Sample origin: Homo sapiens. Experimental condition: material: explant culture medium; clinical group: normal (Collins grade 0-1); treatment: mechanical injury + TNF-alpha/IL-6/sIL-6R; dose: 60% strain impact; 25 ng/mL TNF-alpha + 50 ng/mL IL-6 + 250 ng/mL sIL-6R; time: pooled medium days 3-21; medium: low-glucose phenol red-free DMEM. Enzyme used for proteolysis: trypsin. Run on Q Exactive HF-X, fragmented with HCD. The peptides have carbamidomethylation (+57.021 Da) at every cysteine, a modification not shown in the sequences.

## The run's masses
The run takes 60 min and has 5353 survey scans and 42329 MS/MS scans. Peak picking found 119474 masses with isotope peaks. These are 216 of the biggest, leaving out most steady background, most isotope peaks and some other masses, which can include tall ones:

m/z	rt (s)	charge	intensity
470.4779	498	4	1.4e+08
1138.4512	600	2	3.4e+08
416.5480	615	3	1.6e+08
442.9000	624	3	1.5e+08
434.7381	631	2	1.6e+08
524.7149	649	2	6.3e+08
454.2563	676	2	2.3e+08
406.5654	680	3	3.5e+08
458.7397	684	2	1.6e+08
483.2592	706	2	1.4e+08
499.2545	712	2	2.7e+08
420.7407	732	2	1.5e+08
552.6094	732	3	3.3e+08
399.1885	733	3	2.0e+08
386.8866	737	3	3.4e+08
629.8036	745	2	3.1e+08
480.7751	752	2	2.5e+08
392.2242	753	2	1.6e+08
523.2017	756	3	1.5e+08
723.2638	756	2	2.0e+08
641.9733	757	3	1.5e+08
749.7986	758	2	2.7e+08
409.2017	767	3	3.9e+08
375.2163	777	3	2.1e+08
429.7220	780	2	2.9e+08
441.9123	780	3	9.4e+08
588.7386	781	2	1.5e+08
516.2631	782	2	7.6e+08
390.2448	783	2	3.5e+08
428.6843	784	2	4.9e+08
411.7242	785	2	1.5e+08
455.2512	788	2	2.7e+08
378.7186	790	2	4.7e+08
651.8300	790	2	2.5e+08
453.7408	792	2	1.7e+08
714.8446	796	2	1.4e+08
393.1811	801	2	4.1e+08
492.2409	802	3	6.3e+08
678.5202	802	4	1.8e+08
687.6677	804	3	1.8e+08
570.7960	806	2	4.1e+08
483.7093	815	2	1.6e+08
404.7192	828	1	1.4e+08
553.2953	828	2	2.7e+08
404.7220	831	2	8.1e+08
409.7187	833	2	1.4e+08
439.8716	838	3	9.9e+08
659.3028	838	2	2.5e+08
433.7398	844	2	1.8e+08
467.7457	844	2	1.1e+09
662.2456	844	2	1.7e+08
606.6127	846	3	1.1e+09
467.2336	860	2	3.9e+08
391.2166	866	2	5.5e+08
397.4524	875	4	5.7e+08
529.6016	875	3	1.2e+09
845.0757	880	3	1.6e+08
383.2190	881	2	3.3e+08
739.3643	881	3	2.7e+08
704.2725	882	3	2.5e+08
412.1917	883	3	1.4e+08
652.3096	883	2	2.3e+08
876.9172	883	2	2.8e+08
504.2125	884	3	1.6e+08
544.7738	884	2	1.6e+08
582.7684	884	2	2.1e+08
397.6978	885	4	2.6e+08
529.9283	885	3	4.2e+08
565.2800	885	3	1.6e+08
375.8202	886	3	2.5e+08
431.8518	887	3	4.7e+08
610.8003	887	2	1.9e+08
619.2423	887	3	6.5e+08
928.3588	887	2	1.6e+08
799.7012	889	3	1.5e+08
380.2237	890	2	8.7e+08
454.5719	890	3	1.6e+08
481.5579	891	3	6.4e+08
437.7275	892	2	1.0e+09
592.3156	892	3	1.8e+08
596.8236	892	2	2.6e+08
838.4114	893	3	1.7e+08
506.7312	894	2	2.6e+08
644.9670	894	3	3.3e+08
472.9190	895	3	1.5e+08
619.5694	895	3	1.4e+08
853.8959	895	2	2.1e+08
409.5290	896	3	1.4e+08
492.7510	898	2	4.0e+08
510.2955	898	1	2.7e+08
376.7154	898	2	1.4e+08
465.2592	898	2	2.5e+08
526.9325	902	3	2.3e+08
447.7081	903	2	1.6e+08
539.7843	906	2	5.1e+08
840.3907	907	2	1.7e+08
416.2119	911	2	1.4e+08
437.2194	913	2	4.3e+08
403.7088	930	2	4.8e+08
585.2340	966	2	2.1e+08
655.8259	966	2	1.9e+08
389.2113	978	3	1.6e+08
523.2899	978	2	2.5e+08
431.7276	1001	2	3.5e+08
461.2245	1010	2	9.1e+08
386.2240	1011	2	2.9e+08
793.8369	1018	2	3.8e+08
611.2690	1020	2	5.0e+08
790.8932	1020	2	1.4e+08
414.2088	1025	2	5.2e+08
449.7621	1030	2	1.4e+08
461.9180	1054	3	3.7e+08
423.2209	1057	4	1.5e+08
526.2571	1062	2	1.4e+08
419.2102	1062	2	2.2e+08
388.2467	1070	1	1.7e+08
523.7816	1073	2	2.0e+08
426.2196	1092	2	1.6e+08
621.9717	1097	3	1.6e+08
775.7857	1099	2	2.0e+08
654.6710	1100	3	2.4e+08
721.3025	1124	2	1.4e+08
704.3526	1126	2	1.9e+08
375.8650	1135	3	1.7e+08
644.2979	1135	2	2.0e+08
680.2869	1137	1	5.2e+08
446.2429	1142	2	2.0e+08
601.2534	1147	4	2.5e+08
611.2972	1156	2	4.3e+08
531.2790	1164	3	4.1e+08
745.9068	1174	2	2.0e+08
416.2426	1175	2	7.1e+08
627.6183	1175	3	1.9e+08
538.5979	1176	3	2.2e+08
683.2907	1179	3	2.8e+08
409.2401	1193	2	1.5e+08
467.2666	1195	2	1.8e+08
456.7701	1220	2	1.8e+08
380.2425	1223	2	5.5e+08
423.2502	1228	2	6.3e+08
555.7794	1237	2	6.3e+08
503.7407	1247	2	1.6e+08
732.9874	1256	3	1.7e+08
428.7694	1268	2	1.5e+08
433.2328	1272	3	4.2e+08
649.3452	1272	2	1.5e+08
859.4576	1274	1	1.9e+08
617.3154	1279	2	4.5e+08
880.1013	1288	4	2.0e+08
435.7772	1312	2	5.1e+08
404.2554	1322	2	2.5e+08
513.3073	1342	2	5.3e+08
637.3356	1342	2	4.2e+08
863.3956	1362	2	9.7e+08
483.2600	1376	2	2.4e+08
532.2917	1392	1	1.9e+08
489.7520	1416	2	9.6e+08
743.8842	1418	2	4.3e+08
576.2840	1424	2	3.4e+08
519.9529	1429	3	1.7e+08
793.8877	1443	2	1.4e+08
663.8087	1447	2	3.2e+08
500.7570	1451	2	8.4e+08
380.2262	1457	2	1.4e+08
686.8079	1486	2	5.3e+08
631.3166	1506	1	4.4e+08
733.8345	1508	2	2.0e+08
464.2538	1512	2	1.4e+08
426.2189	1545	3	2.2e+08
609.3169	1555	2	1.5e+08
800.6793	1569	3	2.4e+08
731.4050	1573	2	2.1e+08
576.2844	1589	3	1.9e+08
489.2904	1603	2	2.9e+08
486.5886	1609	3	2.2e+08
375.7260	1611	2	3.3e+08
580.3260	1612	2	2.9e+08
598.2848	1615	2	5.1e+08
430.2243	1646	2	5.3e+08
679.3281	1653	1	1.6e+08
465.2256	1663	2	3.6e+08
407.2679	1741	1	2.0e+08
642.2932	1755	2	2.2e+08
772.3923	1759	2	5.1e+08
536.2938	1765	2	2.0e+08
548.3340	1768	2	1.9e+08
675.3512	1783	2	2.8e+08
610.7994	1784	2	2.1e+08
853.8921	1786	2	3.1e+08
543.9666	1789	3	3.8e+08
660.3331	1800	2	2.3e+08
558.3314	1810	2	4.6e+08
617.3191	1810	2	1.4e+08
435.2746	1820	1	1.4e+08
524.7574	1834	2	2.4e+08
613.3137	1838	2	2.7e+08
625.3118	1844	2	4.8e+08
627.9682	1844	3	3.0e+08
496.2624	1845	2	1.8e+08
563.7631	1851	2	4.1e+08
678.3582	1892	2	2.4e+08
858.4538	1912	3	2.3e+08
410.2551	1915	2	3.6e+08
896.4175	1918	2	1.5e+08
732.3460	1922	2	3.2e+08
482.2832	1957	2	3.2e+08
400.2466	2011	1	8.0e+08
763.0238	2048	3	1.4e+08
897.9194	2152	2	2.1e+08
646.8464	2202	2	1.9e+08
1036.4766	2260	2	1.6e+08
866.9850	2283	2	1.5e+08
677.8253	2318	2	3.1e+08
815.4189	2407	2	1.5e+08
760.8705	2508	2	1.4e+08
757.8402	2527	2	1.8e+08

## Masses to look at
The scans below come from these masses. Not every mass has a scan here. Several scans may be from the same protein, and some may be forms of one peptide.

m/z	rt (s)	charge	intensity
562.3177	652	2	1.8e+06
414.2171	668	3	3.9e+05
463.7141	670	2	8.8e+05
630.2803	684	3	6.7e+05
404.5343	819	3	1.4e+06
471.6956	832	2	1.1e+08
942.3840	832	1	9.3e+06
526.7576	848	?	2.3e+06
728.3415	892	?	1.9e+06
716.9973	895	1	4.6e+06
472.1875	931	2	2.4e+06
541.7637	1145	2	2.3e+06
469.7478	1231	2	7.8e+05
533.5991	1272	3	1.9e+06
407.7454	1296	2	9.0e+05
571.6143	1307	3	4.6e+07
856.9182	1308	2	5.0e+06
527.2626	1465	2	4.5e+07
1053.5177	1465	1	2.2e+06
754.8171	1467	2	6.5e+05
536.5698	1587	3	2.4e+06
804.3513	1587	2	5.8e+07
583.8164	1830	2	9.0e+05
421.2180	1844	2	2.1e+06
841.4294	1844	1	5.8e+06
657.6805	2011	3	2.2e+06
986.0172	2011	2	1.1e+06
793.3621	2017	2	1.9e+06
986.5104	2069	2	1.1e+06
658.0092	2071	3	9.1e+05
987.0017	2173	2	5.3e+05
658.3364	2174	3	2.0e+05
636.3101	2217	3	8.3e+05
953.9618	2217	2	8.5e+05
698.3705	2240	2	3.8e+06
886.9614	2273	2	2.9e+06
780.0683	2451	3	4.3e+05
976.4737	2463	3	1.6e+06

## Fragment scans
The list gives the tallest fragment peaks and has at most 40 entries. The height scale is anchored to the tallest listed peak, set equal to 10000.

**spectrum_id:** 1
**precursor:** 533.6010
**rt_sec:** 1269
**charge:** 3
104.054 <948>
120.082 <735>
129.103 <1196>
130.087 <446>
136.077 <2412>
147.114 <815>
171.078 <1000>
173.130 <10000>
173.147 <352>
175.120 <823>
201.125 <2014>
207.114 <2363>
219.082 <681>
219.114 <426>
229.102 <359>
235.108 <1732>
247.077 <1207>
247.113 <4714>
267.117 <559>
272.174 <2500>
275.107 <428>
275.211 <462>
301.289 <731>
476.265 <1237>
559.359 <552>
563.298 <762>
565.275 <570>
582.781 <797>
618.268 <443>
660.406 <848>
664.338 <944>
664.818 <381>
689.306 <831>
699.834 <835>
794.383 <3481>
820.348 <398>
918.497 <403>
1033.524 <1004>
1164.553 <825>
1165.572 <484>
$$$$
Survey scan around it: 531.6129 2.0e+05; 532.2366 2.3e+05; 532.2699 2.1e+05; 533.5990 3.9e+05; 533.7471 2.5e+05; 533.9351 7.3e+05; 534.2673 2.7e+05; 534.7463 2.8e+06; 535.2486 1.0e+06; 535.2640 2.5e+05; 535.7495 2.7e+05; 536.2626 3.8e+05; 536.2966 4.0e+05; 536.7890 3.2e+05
Best match: SIAYMDEETGNLKK 99%
Protein: Collagen alpha-2(I) chain (COL1A2, P08123)
Fragment matches: 147.114 [y1] | 275.211 [y2] | 559.359 [y5] | 660.406 [y6] | 918.497 [y8] | 1033.524 [y9] | 1164.553 [y10] | 582.781 [y10 2+] | 699.834 [y12 2+] | 201.125 [b2] | 129.103 [y1-H2O] | 130.087 [y1-NH3] | 173.130 [a2] | 207.114 [internal AY-CO] | 219.082 [internal MD-CO] | 235.108 [internal AY] | 247.077 [internal MD] | 104.054 [immonium M] | 136.077 [immonium Y]

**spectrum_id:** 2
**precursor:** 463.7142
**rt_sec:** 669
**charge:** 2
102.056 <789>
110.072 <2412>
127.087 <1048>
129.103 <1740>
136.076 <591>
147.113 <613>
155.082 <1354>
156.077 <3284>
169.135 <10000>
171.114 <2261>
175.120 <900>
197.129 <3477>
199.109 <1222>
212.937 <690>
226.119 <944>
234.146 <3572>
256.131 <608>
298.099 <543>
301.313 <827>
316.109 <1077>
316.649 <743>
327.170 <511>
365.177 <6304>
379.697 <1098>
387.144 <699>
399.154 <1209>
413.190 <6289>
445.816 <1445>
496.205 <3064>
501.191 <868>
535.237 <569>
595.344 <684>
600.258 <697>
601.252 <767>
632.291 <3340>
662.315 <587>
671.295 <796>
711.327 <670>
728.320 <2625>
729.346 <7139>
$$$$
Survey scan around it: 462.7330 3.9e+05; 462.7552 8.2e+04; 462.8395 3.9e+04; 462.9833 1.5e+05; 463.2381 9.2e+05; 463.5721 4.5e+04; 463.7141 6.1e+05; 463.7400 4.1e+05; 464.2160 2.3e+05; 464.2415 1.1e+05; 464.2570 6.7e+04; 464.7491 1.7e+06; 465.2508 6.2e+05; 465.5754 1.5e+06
Best match: TPGAVNACH 99%
Protein: Lysozyme C (LYZ, P61626)
Fragment matches: 156.077 [y1] | 316.109 [y2] | 387.144 [y3] | 501.191 [y4] | 600.258 [y5] | 671.295 [y6] | 728.320 [y7] | 413.190 [y8 2+] | 199.109 [b2] | 256.131 [b3] | 327.170 [b4] | 298.099 [y2-H2O] | 171.114 [a2] | 226.119 [internal PGA] | 110.072 [immonium H]

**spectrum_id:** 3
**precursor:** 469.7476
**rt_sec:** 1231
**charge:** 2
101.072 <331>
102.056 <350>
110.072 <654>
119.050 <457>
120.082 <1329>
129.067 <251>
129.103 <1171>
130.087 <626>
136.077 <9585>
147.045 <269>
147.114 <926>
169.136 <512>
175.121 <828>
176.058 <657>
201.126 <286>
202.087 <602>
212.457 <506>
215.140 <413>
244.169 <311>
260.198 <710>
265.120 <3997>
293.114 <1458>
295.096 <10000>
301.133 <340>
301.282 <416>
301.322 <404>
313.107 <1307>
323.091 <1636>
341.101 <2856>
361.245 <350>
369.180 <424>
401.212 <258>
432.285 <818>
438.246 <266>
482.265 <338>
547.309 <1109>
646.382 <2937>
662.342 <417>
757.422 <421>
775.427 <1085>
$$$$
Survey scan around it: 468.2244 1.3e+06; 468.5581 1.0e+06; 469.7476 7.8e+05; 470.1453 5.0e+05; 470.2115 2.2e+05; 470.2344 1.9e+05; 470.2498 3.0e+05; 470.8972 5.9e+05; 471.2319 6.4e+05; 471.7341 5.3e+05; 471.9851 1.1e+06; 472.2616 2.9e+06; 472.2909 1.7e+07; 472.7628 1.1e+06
Best match: YEVDATLK 99%
Protein: Collagen alpha-2(I) chain (COL1A2, P08123)
Fragment matches: 147.114 [y1] | 260.198 [y2] | 361.245 [y3] | 432.285 [y4] | 547.309 [y5] | 646.382 [y6] | 775.427 [y7] | 293.114 [b2] | 129.103 [y1-H2O] | 130.087 [y1-NH3] | 757.422 [y7-H2O] | 265.120 [a2] | 215.140 [internal TL] | 102.056 [immonium E] | 136.077 [immonium Y]

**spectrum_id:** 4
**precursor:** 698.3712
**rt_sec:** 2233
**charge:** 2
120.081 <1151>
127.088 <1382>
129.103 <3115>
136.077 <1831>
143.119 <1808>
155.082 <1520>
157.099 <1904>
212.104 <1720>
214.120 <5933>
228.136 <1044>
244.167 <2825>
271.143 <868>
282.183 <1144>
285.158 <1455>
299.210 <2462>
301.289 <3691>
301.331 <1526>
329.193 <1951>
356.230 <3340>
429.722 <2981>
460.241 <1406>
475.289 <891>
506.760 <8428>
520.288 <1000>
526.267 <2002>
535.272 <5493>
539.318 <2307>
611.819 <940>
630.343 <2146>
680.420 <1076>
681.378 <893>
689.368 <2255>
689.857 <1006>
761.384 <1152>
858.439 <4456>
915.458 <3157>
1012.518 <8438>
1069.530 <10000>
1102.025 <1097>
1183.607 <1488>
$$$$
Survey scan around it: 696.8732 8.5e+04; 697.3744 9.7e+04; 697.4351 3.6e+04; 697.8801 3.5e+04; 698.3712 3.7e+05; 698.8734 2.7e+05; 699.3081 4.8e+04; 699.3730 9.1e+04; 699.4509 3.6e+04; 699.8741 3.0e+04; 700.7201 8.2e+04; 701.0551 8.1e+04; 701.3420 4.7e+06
Best match: GVGLGPGPMGLMGPR 99%
Protein: Collagen alpha-2(I) chain (COL1A2, P08123)
Fragment matches: 329.193 [y3] | 460.241 [y4] | 630.343 [y6] | 761.384 [y7] | 858.439 [y8] | 429.722 [y8 2+] | 915.458 [y9] | 1012.518 [y10] | 506.760 [y10 2+] | 1069.530 [y11] | 535.272 [y11 2+] | 157.099 [b2] | 214.120 [b3] | 520.288 [b7-H2O] | 129.103 [a2] | 689.368 [precursor-H2O 2+] | 689.857 [precursor-NH3 2+] | 127.088 [internal GP-CO] | 155.082 [internal GP] | 212.104 [internal GPG] | 228.136 [internal GLG]

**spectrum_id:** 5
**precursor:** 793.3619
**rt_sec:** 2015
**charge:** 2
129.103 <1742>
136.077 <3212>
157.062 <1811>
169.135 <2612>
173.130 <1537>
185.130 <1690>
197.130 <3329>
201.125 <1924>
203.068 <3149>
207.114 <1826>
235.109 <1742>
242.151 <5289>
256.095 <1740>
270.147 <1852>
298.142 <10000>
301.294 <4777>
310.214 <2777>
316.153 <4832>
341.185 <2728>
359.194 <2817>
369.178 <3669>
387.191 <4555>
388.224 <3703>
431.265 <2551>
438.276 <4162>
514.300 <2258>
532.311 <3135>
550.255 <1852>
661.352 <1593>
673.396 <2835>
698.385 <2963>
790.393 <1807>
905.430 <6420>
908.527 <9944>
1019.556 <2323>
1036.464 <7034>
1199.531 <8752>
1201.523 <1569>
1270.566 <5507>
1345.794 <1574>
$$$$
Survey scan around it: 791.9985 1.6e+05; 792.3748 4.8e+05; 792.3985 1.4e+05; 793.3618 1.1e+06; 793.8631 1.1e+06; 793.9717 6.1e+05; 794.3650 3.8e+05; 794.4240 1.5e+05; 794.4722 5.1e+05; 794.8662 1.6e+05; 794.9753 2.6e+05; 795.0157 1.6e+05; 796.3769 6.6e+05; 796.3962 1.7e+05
Best match: N(deam)SIAYMDEETGNLK 98%
Protein: Collagen alpha-2(I) chain (COL1A2, P08123)
Fragment matches: 431.265 [y4] | 532.311 [y5] | 661.352 [y6] | 790.393 [y7] | 905.430 [y8] | 1036.464 [y9] | 1199.531 [y10] | 1270.566 [y11] | 203.068 [b2] | 316.153 [b3] | 387.191 [b4] | 550.255 [b5] | 129.103 [y1-H2O] | 514.300 [y5-H2O] | 298.142 [b3-H2O] | 369.178 [b4-H2O] | 359.194 [a4] | 173.130 [internal SI-CO] | 185.130 [internal IA] | 201.125 [internal SI] | 207.114 [internal AY-CO] | 235.109 [internal AY] | 136.077 [immonium Y]

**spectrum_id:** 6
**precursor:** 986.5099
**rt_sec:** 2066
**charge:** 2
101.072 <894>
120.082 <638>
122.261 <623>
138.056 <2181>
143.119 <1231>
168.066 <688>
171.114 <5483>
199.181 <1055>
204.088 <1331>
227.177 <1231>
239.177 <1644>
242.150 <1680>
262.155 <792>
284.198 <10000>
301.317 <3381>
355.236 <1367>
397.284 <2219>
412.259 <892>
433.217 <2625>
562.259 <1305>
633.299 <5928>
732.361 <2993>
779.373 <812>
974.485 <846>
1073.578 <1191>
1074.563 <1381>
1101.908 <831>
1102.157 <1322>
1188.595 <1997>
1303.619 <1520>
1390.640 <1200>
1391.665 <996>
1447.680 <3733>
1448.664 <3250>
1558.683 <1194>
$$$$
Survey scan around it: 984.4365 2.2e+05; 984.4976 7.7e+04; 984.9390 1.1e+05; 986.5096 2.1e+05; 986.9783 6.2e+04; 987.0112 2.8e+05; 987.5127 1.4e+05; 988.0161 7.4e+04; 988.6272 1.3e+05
Best match: AVILQGSN(deam)DVELVAEGNSR 99%
Protein: Collagen alpha-2(I) chain (COL1A2, P08123)
Fragment matches: 262.155 [y2] | 433.217 [y4] | 562.259 [y5] | 633.299 [y6] | 732.361 [y7] | 974.485 [y9] | 1073.578 [y10] | 1188.595 [y11] | 1303.619 [y12] | 1390.640 [y13] | 1447.680 [y14] | 171.114 [b2] | 284.198 [b3] | 397.284 [b4] | 1558.683 [y15-NH3] | 779.373 [y15-H2O 2+] | 143.119 [a2] | 199.181 [internal IL-CO] | 227.177 [internal IL] | 242.150 [internal LQ] | 355.236 [internal ILQ] | 412.259 [internal ILQG] | 101.072 [immonium Q]

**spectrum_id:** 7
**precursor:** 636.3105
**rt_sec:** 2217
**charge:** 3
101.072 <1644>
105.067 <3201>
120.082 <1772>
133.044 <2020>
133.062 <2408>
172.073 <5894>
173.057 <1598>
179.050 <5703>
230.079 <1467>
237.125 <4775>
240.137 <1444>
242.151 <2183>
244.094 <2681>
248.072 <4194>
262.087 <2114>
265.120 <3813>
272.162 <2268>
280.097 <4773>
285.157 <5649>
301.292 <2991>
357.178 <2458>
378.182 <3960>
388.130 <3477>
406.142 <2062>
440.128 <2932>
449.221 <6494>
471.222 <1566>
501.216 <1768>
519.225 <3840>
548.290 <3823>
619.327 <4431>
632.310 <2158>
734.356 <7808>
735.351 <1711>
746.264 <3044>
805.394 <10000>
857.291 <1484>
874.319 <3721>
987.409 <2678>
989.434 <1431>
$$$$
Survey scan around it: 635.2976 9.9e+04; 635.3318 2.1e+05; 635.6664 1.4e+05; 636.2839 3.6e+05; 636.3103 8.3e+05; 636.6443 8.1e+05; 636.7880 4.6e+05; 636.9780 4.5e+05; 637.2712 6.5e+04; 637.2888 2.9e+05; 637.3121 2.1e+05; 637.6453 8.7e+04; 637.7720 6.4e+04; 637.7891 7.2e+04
Best match: SCSALLQDNIADAVACAK 99%
Protein: Lysozyme C (LYZ, P61626)
Fragment matches: 378.182 [y3] | 449.221 [y4] | 548.290 [y5] | 619.327 [y6] | 734.356 [y7] | 805.394 [y8] | 248.072 [b2] | 406.142 [b4] | 519.225 [b5] | 632.310 [b6] | 989.434 [b9] | 388.130 [b4-H2O] | 501.216 [b5-H2O] | 230.079 [internal DN] | 242.151 [internal LQ] | 244.094 [internal QD] | 272.162 [internal SAL] | 357.178 [internal LQD] | 471.222 [internal LQDN] | 101.072 [immonium Q] | 133.044 [immonium C(cam)]

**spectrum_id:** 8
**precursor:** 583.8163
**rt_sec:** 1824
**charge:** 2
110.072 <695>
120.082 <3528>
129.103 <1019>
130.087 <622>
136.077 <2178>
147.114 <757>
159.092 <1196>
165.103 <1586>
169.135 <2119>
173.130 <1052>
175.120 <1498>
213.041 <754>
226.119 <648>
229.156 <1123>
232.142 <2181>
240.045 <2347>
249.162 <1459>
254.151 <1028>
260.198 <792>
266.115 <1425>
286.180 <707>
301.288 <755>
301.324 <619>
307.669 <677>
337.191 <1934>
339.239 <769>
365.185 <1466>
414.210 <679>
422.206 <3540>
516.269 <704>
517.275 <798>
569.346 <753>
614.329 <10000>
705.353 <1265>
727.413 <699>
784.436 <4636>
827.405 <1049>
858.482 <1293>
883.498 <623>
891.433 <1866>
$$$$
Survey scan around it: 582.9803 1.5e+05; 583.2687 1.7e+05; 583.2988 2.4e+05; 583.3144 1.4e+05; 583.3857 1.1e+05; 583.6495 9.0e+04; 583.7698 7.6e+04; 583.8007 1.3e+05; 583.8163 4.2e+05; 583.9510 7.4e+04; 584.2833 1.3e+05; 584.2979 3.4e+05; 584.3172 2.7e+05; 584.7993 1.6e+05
Best match: EGPVGLPGIDGR 99%
Protein: Collagen alpha-2(I) chain (COL1A2, P08123)
Fragment matches: 175.120 [y1] | 232.142 [y2] | 517.275 [y5] | 614.329 [y6] | 307.669 [y6 2+] | 727.413 [y7] | 784.436 [y8] | 883.498 [y9] | 266.115 [b3-H2O] | 365.185 [b4-H2O] | 422.206 [b5-H2O] | 254.151 [internal GPV]

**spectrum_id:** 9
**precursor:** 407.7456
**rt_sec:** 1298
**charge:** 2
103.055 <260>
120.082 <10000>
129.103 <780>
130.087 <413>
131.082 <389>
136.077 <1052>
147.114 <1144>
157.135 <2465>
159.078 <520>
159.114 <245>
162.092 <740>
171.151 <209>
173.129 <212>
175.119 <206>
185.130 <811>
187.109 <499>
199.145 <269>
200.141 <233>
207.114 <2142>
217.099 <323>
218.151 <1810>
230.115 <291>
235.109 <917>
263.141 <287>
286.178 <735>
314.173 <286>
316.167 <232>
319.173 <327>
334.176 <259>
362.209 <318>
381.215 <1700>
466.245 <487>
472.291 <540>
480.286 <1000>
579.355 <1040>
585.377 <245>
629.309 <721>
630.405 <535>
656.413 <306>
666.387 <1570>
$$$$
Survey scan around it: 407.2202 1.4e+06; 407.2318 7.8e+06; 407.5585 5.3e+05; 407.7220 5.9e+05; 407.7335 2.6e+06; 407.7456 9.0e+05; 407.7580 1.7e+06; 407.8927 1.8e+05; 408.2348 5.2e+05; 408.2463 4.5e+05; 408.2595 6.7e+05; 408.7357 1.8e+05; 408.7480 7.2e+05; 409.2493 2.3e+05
Best match: TGAAPAKAK 60%; alternatively anything else 40%
Protein: Dihydrolipoyllysine-residue succinyltransferase component of 2-oxoglutarate dehydrogenase complex, mitochondrial (DLST, P36957), if the peptide is right
Fragment matches: 147.114 [y1] | 218.151 [y2] | 585.377 [y6] | 656.413 [y7] | 159.078 [b2] | 230.115 [b3] | 129.103 [y1-H2O] | 130.087 [y1-NH3] | 200.141 [y2-H2O] | 131.082 [a2]

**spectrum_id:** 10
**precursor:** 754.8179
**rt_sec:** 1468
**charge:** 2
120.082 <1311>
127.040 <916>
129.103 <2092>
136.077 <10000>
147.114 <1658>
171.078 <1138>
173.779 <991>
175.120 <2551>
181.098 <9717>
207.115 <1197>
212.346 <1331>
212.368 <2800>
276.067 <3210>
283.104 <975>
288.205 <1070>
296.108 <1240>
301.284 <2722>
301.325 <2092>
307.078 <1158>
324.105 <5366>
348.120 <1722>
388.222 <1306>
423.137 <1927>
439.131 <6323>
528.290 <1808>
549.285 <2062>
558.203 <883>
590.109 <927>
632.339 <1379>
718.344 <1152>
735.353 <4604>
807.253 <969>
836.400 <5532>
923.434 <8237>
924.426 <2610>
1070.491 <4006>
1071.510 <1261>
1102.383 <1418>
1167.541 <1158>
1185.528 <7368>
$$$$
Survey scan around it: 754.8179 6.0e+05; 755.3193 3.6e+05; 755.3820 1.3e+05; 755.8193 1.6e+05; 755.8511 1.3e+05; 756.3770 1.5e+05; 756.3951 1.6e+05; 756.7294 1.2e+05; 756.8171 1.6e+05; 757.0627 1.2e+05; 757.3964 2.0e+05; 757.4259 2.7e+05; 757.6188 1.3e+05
Best match: YCDFSTGETCIR 99%
Protein: Collagen alpha-2(I) chain (COL1A2, P08123)
Fragment matches: 175.120 [y1] | 288.205 [y2] | 549.285 [y4] | 735.353 [y6] | 836.400 [y7] | 923.434 [y8] | 1070.491 [y9] | 1185.528 [y10] | 324.105 [b2] | 439.131 [b3] | 296.108 [a2] | 276.067 [internal CD] | 423.137 [internal CDF] | 120.082 [immonium F] | 136.077 [immonium Y]

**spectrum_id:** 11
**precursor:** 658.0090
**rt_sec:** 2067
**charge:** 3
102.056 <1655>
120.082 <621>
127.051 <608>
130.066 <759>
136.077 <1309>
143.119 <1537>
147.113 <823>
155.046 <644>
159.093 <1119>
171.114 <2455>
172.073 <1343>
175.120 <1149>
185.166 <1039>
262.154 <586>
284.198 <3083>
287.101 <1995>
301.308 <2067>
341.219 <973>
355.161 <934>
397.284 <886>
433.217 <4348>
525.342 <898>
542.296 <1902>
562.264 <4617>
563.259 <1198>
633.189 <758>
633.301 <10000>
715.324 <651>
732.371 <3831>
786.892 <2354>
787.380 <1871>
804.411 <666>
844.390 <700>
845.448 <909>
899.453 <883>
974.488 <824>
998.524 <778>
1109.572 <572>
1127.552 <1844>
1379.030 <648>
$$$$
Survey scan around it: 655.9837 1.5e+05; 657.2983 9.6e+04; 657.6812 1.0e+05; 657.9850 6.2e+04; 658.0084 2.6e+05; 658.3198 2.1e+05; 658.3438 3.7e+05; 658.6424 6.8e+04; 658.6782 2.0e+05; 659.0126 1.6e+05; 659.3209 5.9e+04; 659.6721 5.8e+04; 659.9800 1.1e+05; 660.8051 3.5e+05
Same neutral mass as scan 6, in a different charge state and at about the same time. Shared peaks include scan 6's b3, b4, y2, y4, y5, y6, y7 and y9.
Best match: AVILQGSN(deam)DVELVAEGNSR 90%
Protein: Collagen alpha-2(I) chain (COL1A2, P08123)
Fragment matches: 175.120 [y1] | 262.154 [y2] | 433.217 [y4] | 562.264 [y5] | 633.301 [y6] | 732.371 [y7] | 845.448 [y8] | 974.488 [y9] | 171.114 [b2] | 284.198 [b3] | 397.284 [b4] | 525.342 [b5] | 899.453 [b9] | 998.524 [b10] | 1127.552 [b11] | 715.324 [y14-H2O 2+] | 1109.572 [b11-H2O] | 143.119 [a2] | 172.073 [internal GN] | 102.056 [immonium E]

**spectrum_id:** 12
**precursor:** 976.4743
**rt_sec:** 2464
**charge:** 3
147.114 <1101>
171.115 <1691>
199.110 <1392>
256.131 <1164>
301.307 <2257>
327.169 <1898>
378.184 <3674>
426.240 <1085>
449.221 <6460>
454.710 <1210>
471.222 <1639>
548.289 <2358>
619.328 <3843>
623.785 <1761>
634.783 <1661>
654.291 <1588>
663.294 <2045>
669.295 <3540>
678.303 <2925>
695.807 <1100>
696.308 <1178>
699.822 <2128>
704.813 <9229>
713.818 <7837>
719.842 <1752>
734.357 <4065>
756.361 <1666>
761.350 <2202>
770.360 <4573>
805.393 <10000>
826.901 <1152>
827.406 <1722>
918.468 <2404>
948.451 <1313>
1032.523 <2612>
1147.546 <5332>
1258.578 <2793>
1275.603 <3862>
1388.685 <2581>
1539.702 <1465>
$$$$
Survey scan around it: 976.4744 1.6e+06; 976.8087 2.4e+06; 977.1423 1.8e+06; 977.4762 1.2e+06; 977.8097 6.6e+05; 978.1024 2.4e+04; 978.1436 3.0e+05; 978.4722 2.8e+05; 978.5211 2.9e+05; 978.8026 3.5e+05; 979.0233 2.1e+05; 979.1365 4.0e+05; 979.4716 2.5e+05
Compared with scan 7, the neutral mass is about 1020.49 Da heavier. Shared peaks include that scan's y3, y4, y5, y6, y7 and y8. Moved by the same mass: that scan's b5 to 1539.702 (b15 here).
Best match: TPGAVNACHLSCSALLQDNIADAVACAK 99%
Protein: Lysozyme C (LYZ, P61626)
Fragment matches: 147.114 [y1] | 378.184 [y3] | 449.221 [y4] | 548.289 [y5] | 619.328 [y6] | 734.357 [y7] | 805.393 [y8] | 918.468 [y9] | 1032.523 [y10] | 1147.546 [y11] | 1275.603 [y12] | 1388.685 [y13] | 199.110 [b2] | 256.131 [b3] | 327.169 [b4] | 426.240 [b5] | 454.710 [b9 2+] | 634.783 [b12 2+] | 678.303 [b13 2+] | 713.818 [b14 2+] | 1539.702 [b15] | 770.360 [b15 2+] | 826.901 [b16 2+] | 948.451 [b18 2+] | 1258.578 [y12-NH3] | 669.295 [b13-H2O 2+] | 704.813 [b14-H2O 2+] | 761.350 [b15-H2O 2+] | 171.115 [a2] | 471.222 [internal LQDN] | 827.406 [b16 2+ iso1]

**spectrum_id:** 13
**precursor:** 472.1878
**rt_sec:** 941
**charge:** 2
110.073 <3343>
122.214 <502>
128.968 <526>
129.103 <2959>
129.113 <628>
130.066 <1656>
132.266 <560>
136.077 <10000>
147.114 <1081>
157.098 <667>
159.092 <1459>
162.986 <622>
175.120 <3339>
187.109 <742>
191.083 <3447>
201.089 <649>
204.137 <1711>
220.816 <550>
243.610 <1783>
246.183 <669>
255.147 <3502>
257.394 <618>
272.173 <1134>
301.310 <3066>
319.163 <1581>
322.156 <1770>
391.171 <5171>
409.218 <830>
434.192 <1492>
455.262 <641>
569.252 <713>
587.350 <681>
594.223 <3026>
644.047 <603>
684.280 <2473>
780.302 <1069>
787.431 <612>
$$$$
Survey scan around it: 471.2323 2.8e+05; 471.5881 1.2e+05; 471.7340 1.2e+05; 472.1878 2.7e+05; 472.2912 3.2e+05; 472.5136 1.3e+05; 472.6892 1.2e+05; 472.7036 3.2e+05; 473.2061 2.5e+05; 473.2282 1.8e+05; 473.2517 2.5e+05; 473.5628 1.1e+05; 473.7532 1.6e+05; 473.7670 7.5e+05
Best match: YWCN(deam)DGK 99%
Protein: Lysozyme C (LYZ, P61626)
Fragment matches: 147.114 [y1] | 204.137 [y2] | 319.163 [y3] | 434.192 [y4] | 594.223 [y5] | 780.302 [y6] | 129.103 [y1-H2O] | 187.109 [y2-NH3] | 322.156 [a2] | 136.077 [immonium Y] | 159.092 [immonium W]

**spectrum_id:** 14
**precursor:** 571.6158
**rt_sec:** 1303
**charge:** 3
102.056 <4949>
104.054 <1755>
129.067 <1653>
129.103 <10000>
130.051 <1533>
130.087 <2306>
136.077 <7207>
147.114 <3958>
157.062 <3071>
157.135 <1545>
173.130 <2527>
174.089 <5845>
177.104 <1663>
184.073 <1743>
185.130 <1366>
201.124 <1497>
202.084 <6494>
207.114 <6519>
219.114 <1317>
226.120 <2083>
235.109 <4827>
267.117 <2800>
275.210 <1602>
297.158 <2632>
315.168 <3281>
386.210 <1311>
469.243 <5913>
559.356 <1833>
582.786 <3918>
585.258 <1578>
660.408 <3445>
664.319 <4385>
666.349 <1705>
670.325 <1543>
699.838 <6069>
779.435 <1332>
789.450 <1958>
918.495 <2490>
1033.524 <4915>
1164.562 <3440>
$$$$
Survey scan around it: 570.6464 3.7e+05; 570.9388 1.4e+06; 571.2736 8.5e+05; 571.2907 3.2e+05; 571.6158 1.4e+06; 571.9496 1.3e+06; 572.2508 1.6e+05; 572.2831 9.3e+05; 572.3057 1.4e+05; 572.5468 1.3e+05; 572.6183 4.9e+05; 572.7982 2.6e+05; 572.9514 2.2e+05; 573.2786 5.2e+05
Relative to scan 1, the neutral mass is about 114.04 Da heavier. Recurring here: that scan's y2, y5, y6, y8, y9, y10, y10 2+ and y12 2+. Moved by the same mass: that scan's b2 to 315.168 (b3 here).
Best match: NSIAYMDEETGNLKK 99%
Protein: Collagen alpha-2(I) chain (COL1A2, P08123)
Fragment matches: 147.114 [y1] | 275.210 [y2] | 559.356 [y5] | 660.408 [y6] | 789.450 [y7] | 918.495 [y8] | 1033.524 [y9] | 1164.562 [y10] | 582.786 [y10 2+] | 664.319 [y11 2+] | 699.838 [y12 2+] | 202.084 [b2] | 315.168 [b3] | 386.210 [b4] | 129.103 [y1-H2O] | 130.087 [y1-NH3] | 184.073 [b2-H2O] | 297.158 [b3-H2O] | 174.089 [a2] | 157.135 [internal IA-CO] | 173.130 [internal SI-CO] | 185.130 [internal IA] | 201.124 [internal SI] | 207.114 [internal AY-CO] | 235.109 [internal AY] | 102.056 [immonium E] | 104.054 [immonium M] | 136.077 [immonium Y]

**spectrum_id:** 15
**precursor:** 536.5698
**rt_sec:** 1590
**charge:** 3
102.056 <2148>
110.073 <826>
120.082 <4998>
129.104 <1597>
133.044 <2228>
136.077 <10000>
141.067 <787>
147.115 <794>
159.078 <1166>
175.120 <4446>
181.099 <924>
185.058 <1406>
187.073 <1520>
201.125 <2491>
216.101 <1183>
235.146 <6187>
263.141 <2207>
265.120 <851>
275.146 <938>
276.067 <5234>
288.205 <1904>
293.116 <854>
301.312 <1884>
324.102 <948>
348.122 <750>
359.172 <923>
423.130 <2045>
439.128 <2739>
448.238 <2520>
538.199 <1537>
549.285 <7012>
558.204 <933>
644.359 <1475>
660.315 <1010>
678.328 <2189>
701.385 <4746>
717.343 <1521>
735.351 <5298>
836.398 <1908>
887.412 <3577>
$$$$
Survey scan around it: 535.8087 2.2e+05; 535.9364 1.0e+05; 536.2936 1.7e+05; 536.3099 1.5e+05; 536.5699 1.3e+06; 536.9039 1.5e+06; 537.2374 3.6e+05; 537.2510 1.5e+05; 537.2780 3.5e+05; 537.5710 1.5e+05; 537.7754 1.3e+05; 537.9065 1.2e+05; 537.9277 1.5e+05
Compared with scan 10, this peptide measures about 99.07 Da heavier. Recurring here: that scan's y1, y2, y4, y6 and y7. Shifted by that mass: that scan's b3 to 538.199 (b4 here).
Best match: VYCDFSTGETCIR 99%
Protein: Collagen alpha-2(I) chain (COL1A2, P08123)
Fragment matches: 175.120 [y1] | 288.205 [y2] | 448.238 [y3] | 549.285 [y4] | 275.146 [y4 2+] | 678.328 [y5] | 735.351 [y6] | 836.398 [y7] | 263.141 [b2] | 538.199 [b4] | 660.315 [y5-H2O] | 717.343 [y6-H2O] | 359.172 [y6-H2O 2+] | 235.146 [a2] | 141.067 [internal TG-H2O] | 159.078 [internal TG] | 187.073 [internal GE] | 276.067 [internal CD] | 324.102 [internal YC] | 439.128 [internal YCD] | 102.056 [immonium E] | 120.082 [immonium F] | 133.044 [immonium C(cam)] | 136.077 [immonium Y]

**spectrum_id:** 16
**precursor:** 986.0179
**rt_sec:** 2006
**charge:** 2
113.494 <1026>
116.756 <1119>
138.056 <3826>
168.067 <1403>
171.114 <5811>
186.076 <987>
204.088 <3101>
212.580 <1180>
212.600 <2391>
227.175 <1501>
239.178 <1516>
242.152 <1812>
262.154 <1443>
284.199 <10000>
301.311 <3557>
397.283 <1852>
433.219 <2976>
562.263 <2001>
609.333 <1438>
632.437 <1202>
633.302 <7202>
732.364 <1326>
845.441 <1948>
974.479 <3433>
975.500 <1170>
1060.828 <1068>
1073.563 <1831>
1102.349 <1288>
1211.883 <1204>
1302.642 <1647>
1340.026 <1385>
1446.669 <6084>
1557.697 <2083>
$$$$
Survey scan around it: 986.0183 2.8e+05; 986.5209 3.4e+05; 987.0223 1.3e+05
Compared with scan 11, the neutral mass is about 0.98 Da lighter. The peaks in common include that scan's b4, y2, y4, y5, y6, y7, y8 and y9.
Best match: AVILQGSNDVELVAEGNSR 99%
Protein: Collagen alpha-2(I) chain (COL1A2, P08123)
Fragment matches: 262.154 [y2] | 433.219 [y4] | 562.263 [y5] | 633.302 [y6] | 732.364 [y7] | 845.441 [y8] | 974.479 [y9] | 1073.563 [y10] | 1302.642 [y12] | 1446.669 [y14] | 171.114 [b2] | 284.199 [b3] | 397.283 [b4] | 1557.697 [y15-NH3] | 227.175 [internal IL] | 242.152 [internal LQ]

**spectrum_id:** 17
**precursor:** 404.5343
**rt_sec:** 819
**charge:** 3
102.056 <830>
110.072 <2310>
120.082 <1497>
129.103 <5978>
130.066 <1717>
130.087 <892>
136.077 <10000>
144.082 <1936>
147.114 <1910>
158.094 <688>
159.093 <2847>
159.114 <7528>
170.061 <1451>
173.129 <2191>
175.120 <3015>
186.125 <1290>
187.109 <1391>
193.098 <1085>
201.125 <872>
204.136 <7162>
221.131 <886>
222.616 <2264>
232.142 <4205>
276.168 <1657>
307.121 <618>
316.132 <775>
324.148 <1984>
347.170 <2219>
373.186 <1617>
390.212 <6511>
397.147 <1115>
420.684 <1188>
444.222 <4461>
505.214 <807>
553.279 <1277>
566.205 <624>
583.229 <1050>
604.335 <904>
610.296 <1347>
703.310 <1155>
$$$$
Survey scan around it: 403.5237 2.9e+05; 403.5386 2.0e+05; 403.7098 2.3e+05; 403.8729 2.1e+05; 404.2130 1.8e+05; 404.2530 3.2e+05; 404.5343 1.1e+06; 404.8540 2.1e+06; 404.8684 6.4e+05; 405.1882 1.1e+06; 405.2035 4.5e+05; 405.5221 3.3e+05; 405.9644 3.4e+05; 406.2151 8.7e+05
Best match: AKWESGYNTR 99%
Protein: Lysozyme C (LYZ, P61626)
Fragment matches: 175.120 [y1] | 276.168 [y2] | 390.212 [y3] | 553.279 [y4] | 610.296 [y5] | 158.094 [y1-NH3] | 373.186 [y3-NH3] | 102.056 [immonium E] | 136.077 [immonium Y] | 159.093 [immonium W]

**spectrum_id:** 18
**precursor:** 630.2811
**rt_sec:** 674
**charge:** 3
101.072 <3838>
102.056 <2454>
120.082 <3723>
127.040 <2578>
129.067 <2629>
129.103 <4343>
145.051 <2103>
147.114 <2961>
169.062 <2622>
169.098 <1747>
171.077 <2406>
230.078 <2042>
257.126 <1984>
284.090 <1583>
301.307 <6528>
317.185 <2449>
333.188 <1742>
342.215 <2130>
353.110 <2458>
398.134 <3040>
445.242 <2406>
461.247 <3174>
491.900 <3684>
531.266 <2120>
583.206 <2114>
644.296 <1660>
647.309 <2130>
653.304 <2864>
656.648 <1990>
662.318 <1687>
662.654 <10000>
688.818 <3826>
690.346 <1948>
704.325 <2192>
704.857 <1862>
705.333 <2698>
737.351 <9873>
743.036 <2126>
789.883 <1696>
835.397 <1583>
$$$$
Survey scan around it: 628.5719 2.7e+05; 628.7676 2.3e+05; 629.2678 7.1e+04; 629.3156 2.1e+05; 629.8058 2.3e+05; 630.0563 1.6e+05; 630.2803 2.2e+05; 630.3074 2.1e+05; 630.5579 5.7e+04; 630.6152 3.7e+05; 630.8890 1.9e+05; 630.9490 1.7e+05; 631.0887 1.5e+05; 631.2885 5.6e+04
Best match: EGN(deam)NPAEN(deam)GDAKTDQAQK 75%; alternatively EGNN(deam)PAEN(deam)GDAKTDQAQK 15%
Protein: Non-histone chromosomal protein HMG-17 (HMGN2, P05204)
Fragment matches (top candidate): 147.114 [y1] | 690.346 [y6] | 445.242 [y8 2+] | 531.266 [y10 2+] | 653.304 [y12 2+] | 688.818 [y13 2+] | 737.351 [y14 2+] | 129.103 [y1-H2O] | 644.296 [y12-H2O 2+] | 169.062 [b2-H2O] | 284.090 [b3-H2O] | 398.134 [b4-H2O] | 102.056 [a1] | 101.072 [immonium Q]

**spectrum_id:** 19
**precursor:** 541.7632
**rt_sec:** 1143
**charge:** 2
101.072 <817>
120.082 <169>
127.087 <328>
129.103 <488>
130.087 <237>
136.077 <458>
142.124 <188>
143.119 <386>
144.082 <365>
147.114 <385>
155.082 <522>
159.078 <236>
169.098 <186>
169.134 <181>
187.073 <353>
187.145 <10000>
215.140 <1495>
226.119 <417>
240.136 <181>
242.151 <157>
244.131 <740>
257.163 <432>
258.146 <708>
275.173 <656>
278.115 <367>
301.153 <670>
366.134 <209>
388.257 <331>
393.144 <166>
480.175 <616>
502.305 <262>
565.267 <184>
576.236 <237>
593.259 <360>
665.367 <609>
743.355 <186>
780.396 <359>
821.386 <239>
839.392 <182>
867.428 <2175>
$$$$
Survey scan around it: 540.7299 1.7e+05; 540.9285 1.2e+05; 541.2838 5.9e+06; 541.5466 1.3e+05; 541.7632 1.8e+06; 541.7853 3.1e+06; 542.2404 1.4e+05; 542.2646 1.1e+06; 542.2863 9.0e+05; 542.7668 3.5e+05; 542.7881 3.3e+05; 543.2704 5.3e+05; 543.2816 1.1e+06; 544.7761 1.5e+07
Best match: GETGPSGPVGPAG 70%; alternatively anything else 30%
Protein: Collagen alpha-2(I) chain (COL1A2, P08123), if the peptide is right
Fragment matches: 244.131 [y3] | 301.153 [y4] | 187.073 [b2] | 839.392 [b10] | 226.119 [y3-H2O] | 821.386 [b10-H2O] | 159.078 [a2]

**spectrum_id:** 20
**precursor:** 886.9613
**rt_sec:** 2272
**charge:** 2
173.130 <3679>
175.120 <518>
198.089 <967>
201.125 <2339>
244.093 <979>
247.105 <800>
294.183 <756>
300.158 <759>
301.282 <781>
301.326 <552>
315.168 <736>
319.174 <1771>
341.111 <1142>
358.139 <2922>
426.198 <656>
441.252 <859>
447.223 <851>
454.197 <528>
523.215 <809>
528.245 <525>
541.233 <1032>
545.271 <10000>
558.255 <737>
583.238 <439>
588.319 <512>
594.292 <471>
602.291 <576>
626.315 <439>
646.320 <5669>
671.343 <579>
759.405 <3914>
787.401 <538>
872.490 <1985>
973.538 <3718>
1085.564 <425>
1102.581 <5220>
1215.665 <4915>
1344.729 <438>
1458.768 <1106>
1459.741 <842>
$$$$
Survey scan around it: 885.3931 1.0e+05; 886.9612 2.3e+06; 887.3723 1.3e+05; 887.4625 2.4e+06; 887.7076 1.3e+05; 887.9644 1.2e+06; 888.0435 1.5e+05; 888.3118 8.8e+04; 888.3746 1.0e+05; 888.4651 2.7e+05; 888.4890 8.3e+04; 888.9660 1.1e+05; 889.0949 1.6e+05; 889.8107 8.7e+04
Best match: SLNN(deam)QIETLLTPEGSR 60%; alternatively SLNNQ(deam)IETLLTPEGSR 40%
Protein: Collagen alpha-2(I) chain (COL1A2, P08123)
Fragment matches (top candidate): 175.120 [y1] | 319.174 [y3] | 545.271 [y5] | 646.320 [y6] | 759.405 [y7] | 872.490 [y8] | 973.538 [y9] | 1102.581 [y10] | 1215.665 [y11] | 201.125 [b2] | 315.168 [b3] | 558.255 [b5] | 671.343 [b6] | 528.245 [y5-NH3] | 1085.564 [y10-NH3] | 541.233 [b5-NH3] | 173.130 [a2] | 244.093 [internal N(deam)Q] | 358.139 [internal NN(deam)Q]

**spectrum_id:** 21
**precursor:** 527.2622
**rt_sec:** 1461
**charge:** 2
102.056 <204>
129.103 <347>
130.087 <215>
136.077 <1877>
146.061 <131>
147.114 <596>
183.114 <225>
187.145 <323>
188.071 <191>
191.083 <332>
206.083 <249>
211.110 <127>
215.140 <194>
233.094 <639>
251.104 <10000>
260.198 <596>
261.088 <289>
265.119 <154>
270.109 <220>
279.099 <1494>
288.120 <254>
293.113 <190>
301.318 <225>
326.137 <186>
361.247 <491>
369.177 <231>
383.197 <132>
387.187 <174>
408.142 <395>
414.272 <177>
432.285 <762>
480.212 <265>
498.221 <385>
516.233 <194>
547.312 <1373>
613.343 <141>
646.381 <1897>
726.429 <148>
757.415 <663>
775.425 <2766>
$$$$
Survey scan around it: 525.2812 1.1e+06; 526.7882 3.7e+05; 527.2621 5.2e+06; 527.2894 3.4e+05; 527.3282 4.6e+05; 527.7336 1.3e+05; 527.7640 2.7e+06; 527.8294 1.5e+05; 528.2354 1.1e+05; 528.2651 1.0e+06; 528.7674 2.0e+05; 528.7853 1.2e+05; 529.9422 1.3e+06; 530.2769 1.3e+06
Relative to scan 3, the neutral mass is about 115.03 Da heavier. Recurring here: scan 3's y1, y2, y3, y4, y5, y6 and y7. Shifted by that mass: that scan's b2 to 408.142 (b3 here).
Best match: DYEVDATLK 99%
Protein: Collagen alpha-2(I) chain (COL1A2, P08123)
Fragment matches: 147.114 [y1] | 260.198 [y2] | 361.247 [y3] | 432.285 [y4] | 547.312 [y5] | 646.381 [y6] | 775.425 [y7] | 279.099 [b2] | 408.142 [b3] | 129.103 [y1-H2O] | 130.087 [y1-NH3] | 414.272 [y4-H2O] | 757.415 [y7-H2O] | 261.088 [b2-H2O] | 251.104 [a2] | 187.145 [internal TL-CO] | 215.140 [internal TL] | 265.119 [internal YE-CO] | 270.109 [internal DAT-H2O] | 288.120 [internal DAT] | 293.113 [internal YE] | 387.187 [internal VDAT] | 102.056 [immonium E] | 136.077 [immonium Y]

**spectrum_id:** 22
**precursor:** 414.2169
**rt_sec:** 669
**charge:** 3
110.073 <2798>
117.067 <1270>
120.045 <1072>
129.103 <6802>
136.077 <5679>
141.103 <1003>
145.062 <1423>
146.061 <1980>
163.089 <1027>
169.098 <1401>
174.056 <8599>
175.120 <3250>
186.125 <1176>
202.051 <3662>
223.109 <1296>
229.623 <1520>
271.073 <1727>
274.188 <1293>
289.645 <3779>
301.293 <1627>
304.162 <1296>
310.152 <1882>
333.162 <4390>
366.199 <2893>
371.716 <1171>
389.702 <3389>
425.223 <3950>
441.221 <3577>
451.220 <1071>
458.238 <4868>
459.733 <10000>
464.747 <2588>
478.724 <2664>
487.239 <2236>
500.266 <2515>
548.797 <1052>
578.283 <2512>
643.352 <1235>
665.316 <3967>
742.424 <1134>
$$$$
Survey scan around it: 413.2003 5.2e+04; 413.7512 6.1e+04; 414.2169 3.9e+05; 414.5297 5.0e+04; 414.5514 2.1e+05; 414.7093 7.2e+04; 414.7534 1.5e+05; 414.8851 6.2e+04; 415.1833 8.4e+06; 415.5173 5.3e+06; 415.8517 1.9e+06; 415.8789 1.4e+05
Best match: SGPAGEVGKPGER 99%
Protein: Collagen alpha-2(I) chain (COL1A2, P08123)
Fragment matches: 175.120 [y1] | 304.162 [y2] | 458.238 [y4] | 229.623 [y4 2+] | 643.352 [y6] | 742.424 [y7] | 371.716 [y7 2+] | 464.747 [y9 2+] | 500.266 [y10 2+] | 548.797 [y11 2+] | 366.199 [y11 3+] | 145.062 [b2] | 117.067 [a2]

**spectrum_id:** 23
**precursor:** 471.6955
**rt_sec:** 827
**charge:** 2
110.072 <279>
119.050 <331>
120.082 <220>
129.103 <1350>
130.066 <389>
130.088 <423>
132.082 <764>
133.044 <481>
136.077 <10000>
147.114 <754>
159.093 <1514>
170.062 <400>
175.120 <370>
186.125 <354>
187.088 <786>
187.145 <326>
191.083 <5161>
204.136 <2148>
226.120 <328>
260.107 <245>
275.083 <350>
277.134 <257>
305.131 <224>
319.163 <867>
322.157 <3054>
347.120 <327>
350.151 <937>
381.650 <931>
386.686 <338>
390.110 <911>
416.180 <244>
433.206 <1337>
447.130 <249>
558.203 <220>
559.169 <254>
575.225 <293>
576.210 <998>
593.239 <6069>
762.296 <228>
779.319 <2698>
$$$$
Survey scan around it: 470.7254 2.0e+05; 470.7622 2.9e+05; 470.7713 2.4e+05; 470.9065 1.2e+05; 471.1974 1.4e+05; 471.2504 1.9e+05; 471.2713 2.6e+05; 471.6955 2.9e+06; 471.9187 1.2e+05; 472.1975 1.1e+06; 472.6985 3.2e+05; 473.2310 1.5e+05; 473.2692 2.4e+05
Relative to scan 13, the neutral mass is about 0.98 Da lighter. Shared peaks include that scan's y1, y2 and y3. Shifted by that mass: scan 13's y4 to 433.206, y5 to 593.239, y6 to 779.319.
Best match: YWCNDGK 99%
Protein: Lysozyme C (LYZ, P61626)
Fragment matches: 147.114 [y1] | 204.136 [y2] | 319.163 [y3] | 433.206 [y4] | 593.239 [y5] | 779.319 [y6] | 350.151 [b2] | 129.103 [y1-H2O] | 130.088 [y1-NH3] | 186.125 [y2-H2O] | 416.180 [y4-NH3] | 575.225 [y5-H2O] | 576.210 [y5-NH3] | 762.296 [y6-NH3] | 381.650 [y6-NH3 2+] | 322.157 [a2] | 275.083 [internal CN] | 347.120 [internal WC] | 390.110 [internal CND] | 447.130 [internal CNDG] | 133.044 [immonium C(cam)] | 136.077 [immonium Y] | 159.093 [immonium W]

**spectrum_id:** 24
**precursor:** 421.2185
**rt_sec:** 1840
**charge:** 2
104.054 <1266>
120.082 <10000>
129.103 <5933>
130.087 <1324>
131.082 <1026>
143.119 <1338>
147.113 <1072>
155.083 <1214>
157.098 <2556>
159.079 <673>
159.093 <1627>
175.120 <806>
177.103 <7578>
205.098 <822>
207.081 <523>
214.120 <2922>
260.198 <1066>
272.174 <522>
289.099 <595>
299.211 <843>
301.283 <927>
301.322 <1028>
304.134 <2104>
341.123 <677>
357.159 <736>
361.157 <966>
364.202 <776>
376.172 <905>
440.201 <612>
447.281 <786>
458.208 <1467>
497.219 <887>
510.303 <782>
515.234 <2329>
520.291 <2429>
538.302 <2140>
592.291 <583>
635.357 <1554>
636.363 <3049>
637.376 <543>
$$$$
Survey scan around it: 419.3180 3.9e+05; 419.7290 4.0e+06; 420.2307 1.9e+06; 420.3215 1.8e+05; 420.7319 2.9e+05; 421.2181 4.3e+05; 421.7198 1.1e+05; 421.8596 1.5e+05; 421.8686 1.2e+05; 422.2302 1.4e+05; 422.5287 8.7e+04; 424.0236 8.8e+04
Compared with scan 4, the neutral mass is about 554.31 Da lighter. Recurring here: scan 4's b2 and b3. Shifted by that mass: scan 4's y7 to 207.081 (y2 here), y8 to 304.134 (y3 here), y9 to 361.157 (y4 here), y10 to 458.208 (y5 here), y11 to 515.234 (y6 here).
Best match: GVGLGPGPMG 99%
Protein: Collagen alpha-2(I) chain (COL1A2, P08123)
Fragment matches: 207.081 [y2] | 304.134 [y3] | 361.157 [y4] | 458.208 [y5] | 515.234 [y6] | 157.098 [b2] | 214.120 [b3] | 538.302 [b7] | 635.357 [b8] | 520.291 [b7-H2O] | 129.103 [a2] | 510.303 [a7] | 104.054 [immonium M]

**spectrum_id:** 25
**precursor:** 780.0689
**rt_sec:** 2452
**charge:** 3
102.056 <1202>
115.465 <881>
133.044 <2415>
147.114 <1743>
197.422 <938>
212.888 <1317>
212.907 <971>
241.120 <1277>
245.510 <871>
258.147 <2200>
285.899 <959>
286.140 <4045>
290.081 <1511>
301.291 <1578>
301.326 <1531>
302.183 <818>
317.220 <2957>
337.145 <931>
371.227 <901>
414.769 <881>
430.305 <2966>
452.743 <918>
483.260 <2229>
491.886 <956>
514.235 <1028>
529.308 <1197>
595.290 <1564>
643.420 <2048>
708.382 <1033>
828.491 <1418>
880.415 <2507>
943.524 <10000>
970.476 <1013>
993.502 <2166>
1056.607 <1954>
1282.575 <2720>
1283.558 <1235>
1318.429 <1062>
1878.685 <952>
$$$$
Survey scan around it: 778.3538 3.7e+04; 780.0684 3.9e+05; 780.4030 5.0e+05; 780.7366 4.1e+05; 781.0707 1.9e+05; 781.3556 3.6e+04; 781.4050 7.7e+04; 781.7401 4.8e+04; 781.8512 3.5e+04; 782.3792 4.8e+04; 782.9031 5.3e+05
Best match: N(deam)GLLTEHNICEIN(deam)GQNVIGLK 95%
Protein: Syntenin-1 (SDCBP, O00560)
Fragment matches: 147.114 [y1] | 317.220 [y3] | 430.305 [y4] | 643.420 [y6] | 828.491 [y8] | 943.524 [y9] | 1056.607 [y10] | 970.476 [y17 2+] | 286.140 [b3] | 880.415 [b8] | 993.502 [b9] | 1282.575 [b11] | 258.147 [a3] | 290.081 [internal CE] | 102.056 [immonium E] | 133.044 [immonium C(cam)]

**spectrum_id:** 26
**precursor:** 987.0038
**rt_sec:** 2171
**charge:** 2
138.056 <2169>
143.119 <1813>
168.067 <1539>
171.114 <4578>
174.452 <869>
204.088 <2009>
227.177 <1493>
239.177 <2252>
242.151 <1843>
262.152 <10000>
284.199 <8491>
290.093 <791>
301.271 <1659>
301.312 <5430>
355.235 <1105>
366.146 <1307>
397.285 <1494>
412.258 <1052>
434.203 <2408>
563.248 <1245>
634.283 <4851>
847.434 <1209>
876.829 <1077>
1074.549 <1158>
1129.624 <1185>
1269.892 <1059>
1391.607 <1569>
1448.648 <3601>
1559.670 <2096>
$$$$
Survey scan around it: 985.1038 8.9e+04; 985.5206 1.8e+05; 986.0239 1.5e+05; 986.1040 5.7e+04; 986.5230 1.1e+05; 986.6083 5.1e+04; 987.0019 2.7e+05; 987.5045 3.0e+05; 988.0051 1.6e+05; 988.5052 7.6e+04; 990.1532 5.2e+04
Relative to scan 6, this peptide measures about 0.99 Da heavier. Recurring here: scan 6's b2, b3, b4 and y2. Moved by the same mass: that scan's y4 to 434.203, y5 to 563.248, y6 to 634.283, y10 to 1074.549, y14 to 1448.648.
Best match: AVILQGSN(deam)DVELVAEGN(deam)SR 90%
Protein: Collagen alpha-2(I) chain (COL1A2, P08123)
Fragment matches: 262.152 [y2] | 434.203 [y4] | 563.248 [y5] | 634.283 [y6] | 1074.549 [y10] | 1448.648 [y14] | 171.114 [b2] | 284.199 [b3] | 397.285 [b4] | 1559.670 [y15-NH3] | 143.119 [a2] | 227.177 [internal IL] | 242.151 [internal LQ] | 355.235 [internal ILQ] | 412.258 [internal ILQG]

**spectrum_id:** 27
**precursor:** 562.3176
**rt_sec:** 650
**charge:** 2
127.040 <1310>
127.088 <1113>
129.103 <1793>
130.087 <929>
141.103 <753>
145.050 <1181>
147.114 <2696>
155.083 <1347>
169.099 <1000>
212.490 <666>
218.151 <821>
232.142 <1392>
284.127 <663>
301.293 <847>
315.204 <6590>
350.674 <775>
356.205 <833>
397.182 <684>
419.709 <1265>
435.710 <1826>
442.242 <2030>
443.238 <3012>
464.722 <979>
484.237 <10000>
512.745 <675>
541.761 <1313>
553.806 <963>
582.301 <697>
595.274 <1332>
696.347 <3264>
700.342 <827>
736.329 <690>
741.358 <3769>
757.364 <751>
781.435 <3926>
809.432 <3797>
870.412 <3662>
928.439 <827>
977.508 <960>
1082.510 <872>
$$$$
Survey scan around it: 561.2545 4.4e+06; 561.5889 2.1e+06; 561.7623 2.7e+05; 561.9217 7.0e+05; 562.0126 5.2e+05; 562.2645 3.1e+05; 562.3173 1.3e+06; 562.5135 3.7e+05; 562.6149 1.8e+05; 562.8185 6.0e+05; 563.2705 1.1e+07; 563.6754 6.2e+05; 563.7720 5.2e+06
Best match: RAQPENIPAK 99%
Protein: Collagen alpha-2(I) chain (COL1A2, P08123)
Fragment matches: 147.114 [y1] | 218.151 [y2] | 315.204 [y3] | 356.205 [b3] | 582.301 [b5] | 696.347 [b6] | 809.432 [b7] | 129.103 [y1-H2O] | 130.087 [y1-NH3] | 781.435 [a7] | 553.806 [precursor-NH3 2+]

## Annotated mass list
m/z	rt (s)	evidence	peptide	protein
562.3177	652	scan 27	RAQPENIPAK	COL1A2
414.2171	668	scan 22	SGPAGEVGKPGER	COL1A2
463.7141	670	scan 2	TPGAVNACH	LYZ
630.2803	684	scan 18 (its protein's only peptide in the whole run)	EGN(deam)NPAEN(deam)GDAKTDQAQK (site uncertain)	HMGN2 (rests on one peptide)
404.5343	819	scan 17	AKWESGYNTR	LYZ
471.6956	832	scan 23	YWCNDGK	LYZ
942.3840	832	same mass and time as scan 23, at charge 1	YWCNDGK	LYZ
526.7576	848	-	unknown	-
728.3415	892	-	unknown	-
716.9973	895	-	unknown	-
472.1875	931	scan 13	YWCN(deam)DGK	LYZ
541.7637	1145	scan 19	GETGPSGPVGPAG (uncertain)	COL1A2, if the peptide is right
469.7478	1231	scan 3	YEVDATLK	COL1A2
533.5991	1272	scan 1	SIAYMDEETGNLKK	COL1A2
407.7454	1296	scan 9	TGAAPAKAK (uncertain)	DLST, if the peptide is right
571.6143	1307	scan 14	NSIAYMDEETGNLKK	COL1A2
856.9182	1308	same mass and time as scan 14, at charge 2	NSIAYMDEETGNLKK	COL1A2
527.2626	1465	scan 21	DYEVDATLK	COL1A2
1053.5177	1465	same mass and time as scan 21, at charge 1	DYEVDATLK	COL1A2
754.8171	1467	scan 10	YCDFSTGETCIR	COL1A2
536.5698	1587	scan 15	VYCDFSTGETCIR	COL1A2
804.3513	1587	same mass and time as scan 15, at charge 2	VYCDFSTGETCIR	COL1A2
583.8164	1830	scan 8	EGPVGLPGIDGR	COL1A2
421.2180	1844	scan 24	GVGLGPGPMG	COL1A2
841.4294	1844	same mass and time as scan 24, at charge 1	GVGLGPGPMG	COL1A2
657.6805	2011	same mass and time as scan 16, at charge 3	AVILQGSNDVELVAEGNSR	COL1A2
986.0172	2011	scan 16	AVILQGSNDVELVAEGNSR	COL1A2
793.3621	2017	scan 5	N(deam)SIAYMDEETGNLK	COL1A2
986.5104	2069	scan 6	AVILQGSN(deam)DVELVAEGNSR	COL1A2
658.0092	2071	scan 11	AVILQGSN(deam)DVELVAEGNSR	COL1A2
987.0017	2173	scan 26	AVILQGSN(deam)DVELVAEGN(deam)SR	COL1A2
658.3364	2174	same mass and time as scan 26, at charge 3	AVILQGSN(deam)DVELVAEGN(deam)SR	COL1A2
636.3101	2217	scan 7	SCSALLQDNIADAVACAK	LYZ
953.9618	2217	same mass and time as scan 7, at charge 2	SCSALLQDNIADAVACAK	LYZ
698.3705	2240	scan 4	GVGLGPGPMGLMGPR	COL1A2
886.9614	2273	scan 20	SLNN(deam)QIETLLTPEGSR (site uncertain)	COL1A2
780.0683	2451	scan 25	N(deam)GLLTEHNICEIN(deam)GQNVIGLK	SDCBP
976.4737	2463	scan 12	TPGAVNACHLSCSALLQDNIADAVACAK	LYZ

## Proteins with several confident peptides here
- Scans 1, 3, 4, 5, 6, 8, 10, 11, 14, 15, 16, 20, 21, 22, 24, 26 and 27: 14 peptides of Collagen alpha-2(I) chain (COL1A2, P08123). These scans cover residues 85-99, 465-476, 561-573, 1132-1156, 1193-1214 and 1274-1307 of its 1366 residues. Scan 19 may belong here too.
- Scans 2, 7, 12, 13, 17 and 23: 5 peptides of Lysozyme C (LYZ, P61626). These scans cover residues 50-59 and 81-115 of its 148 residues.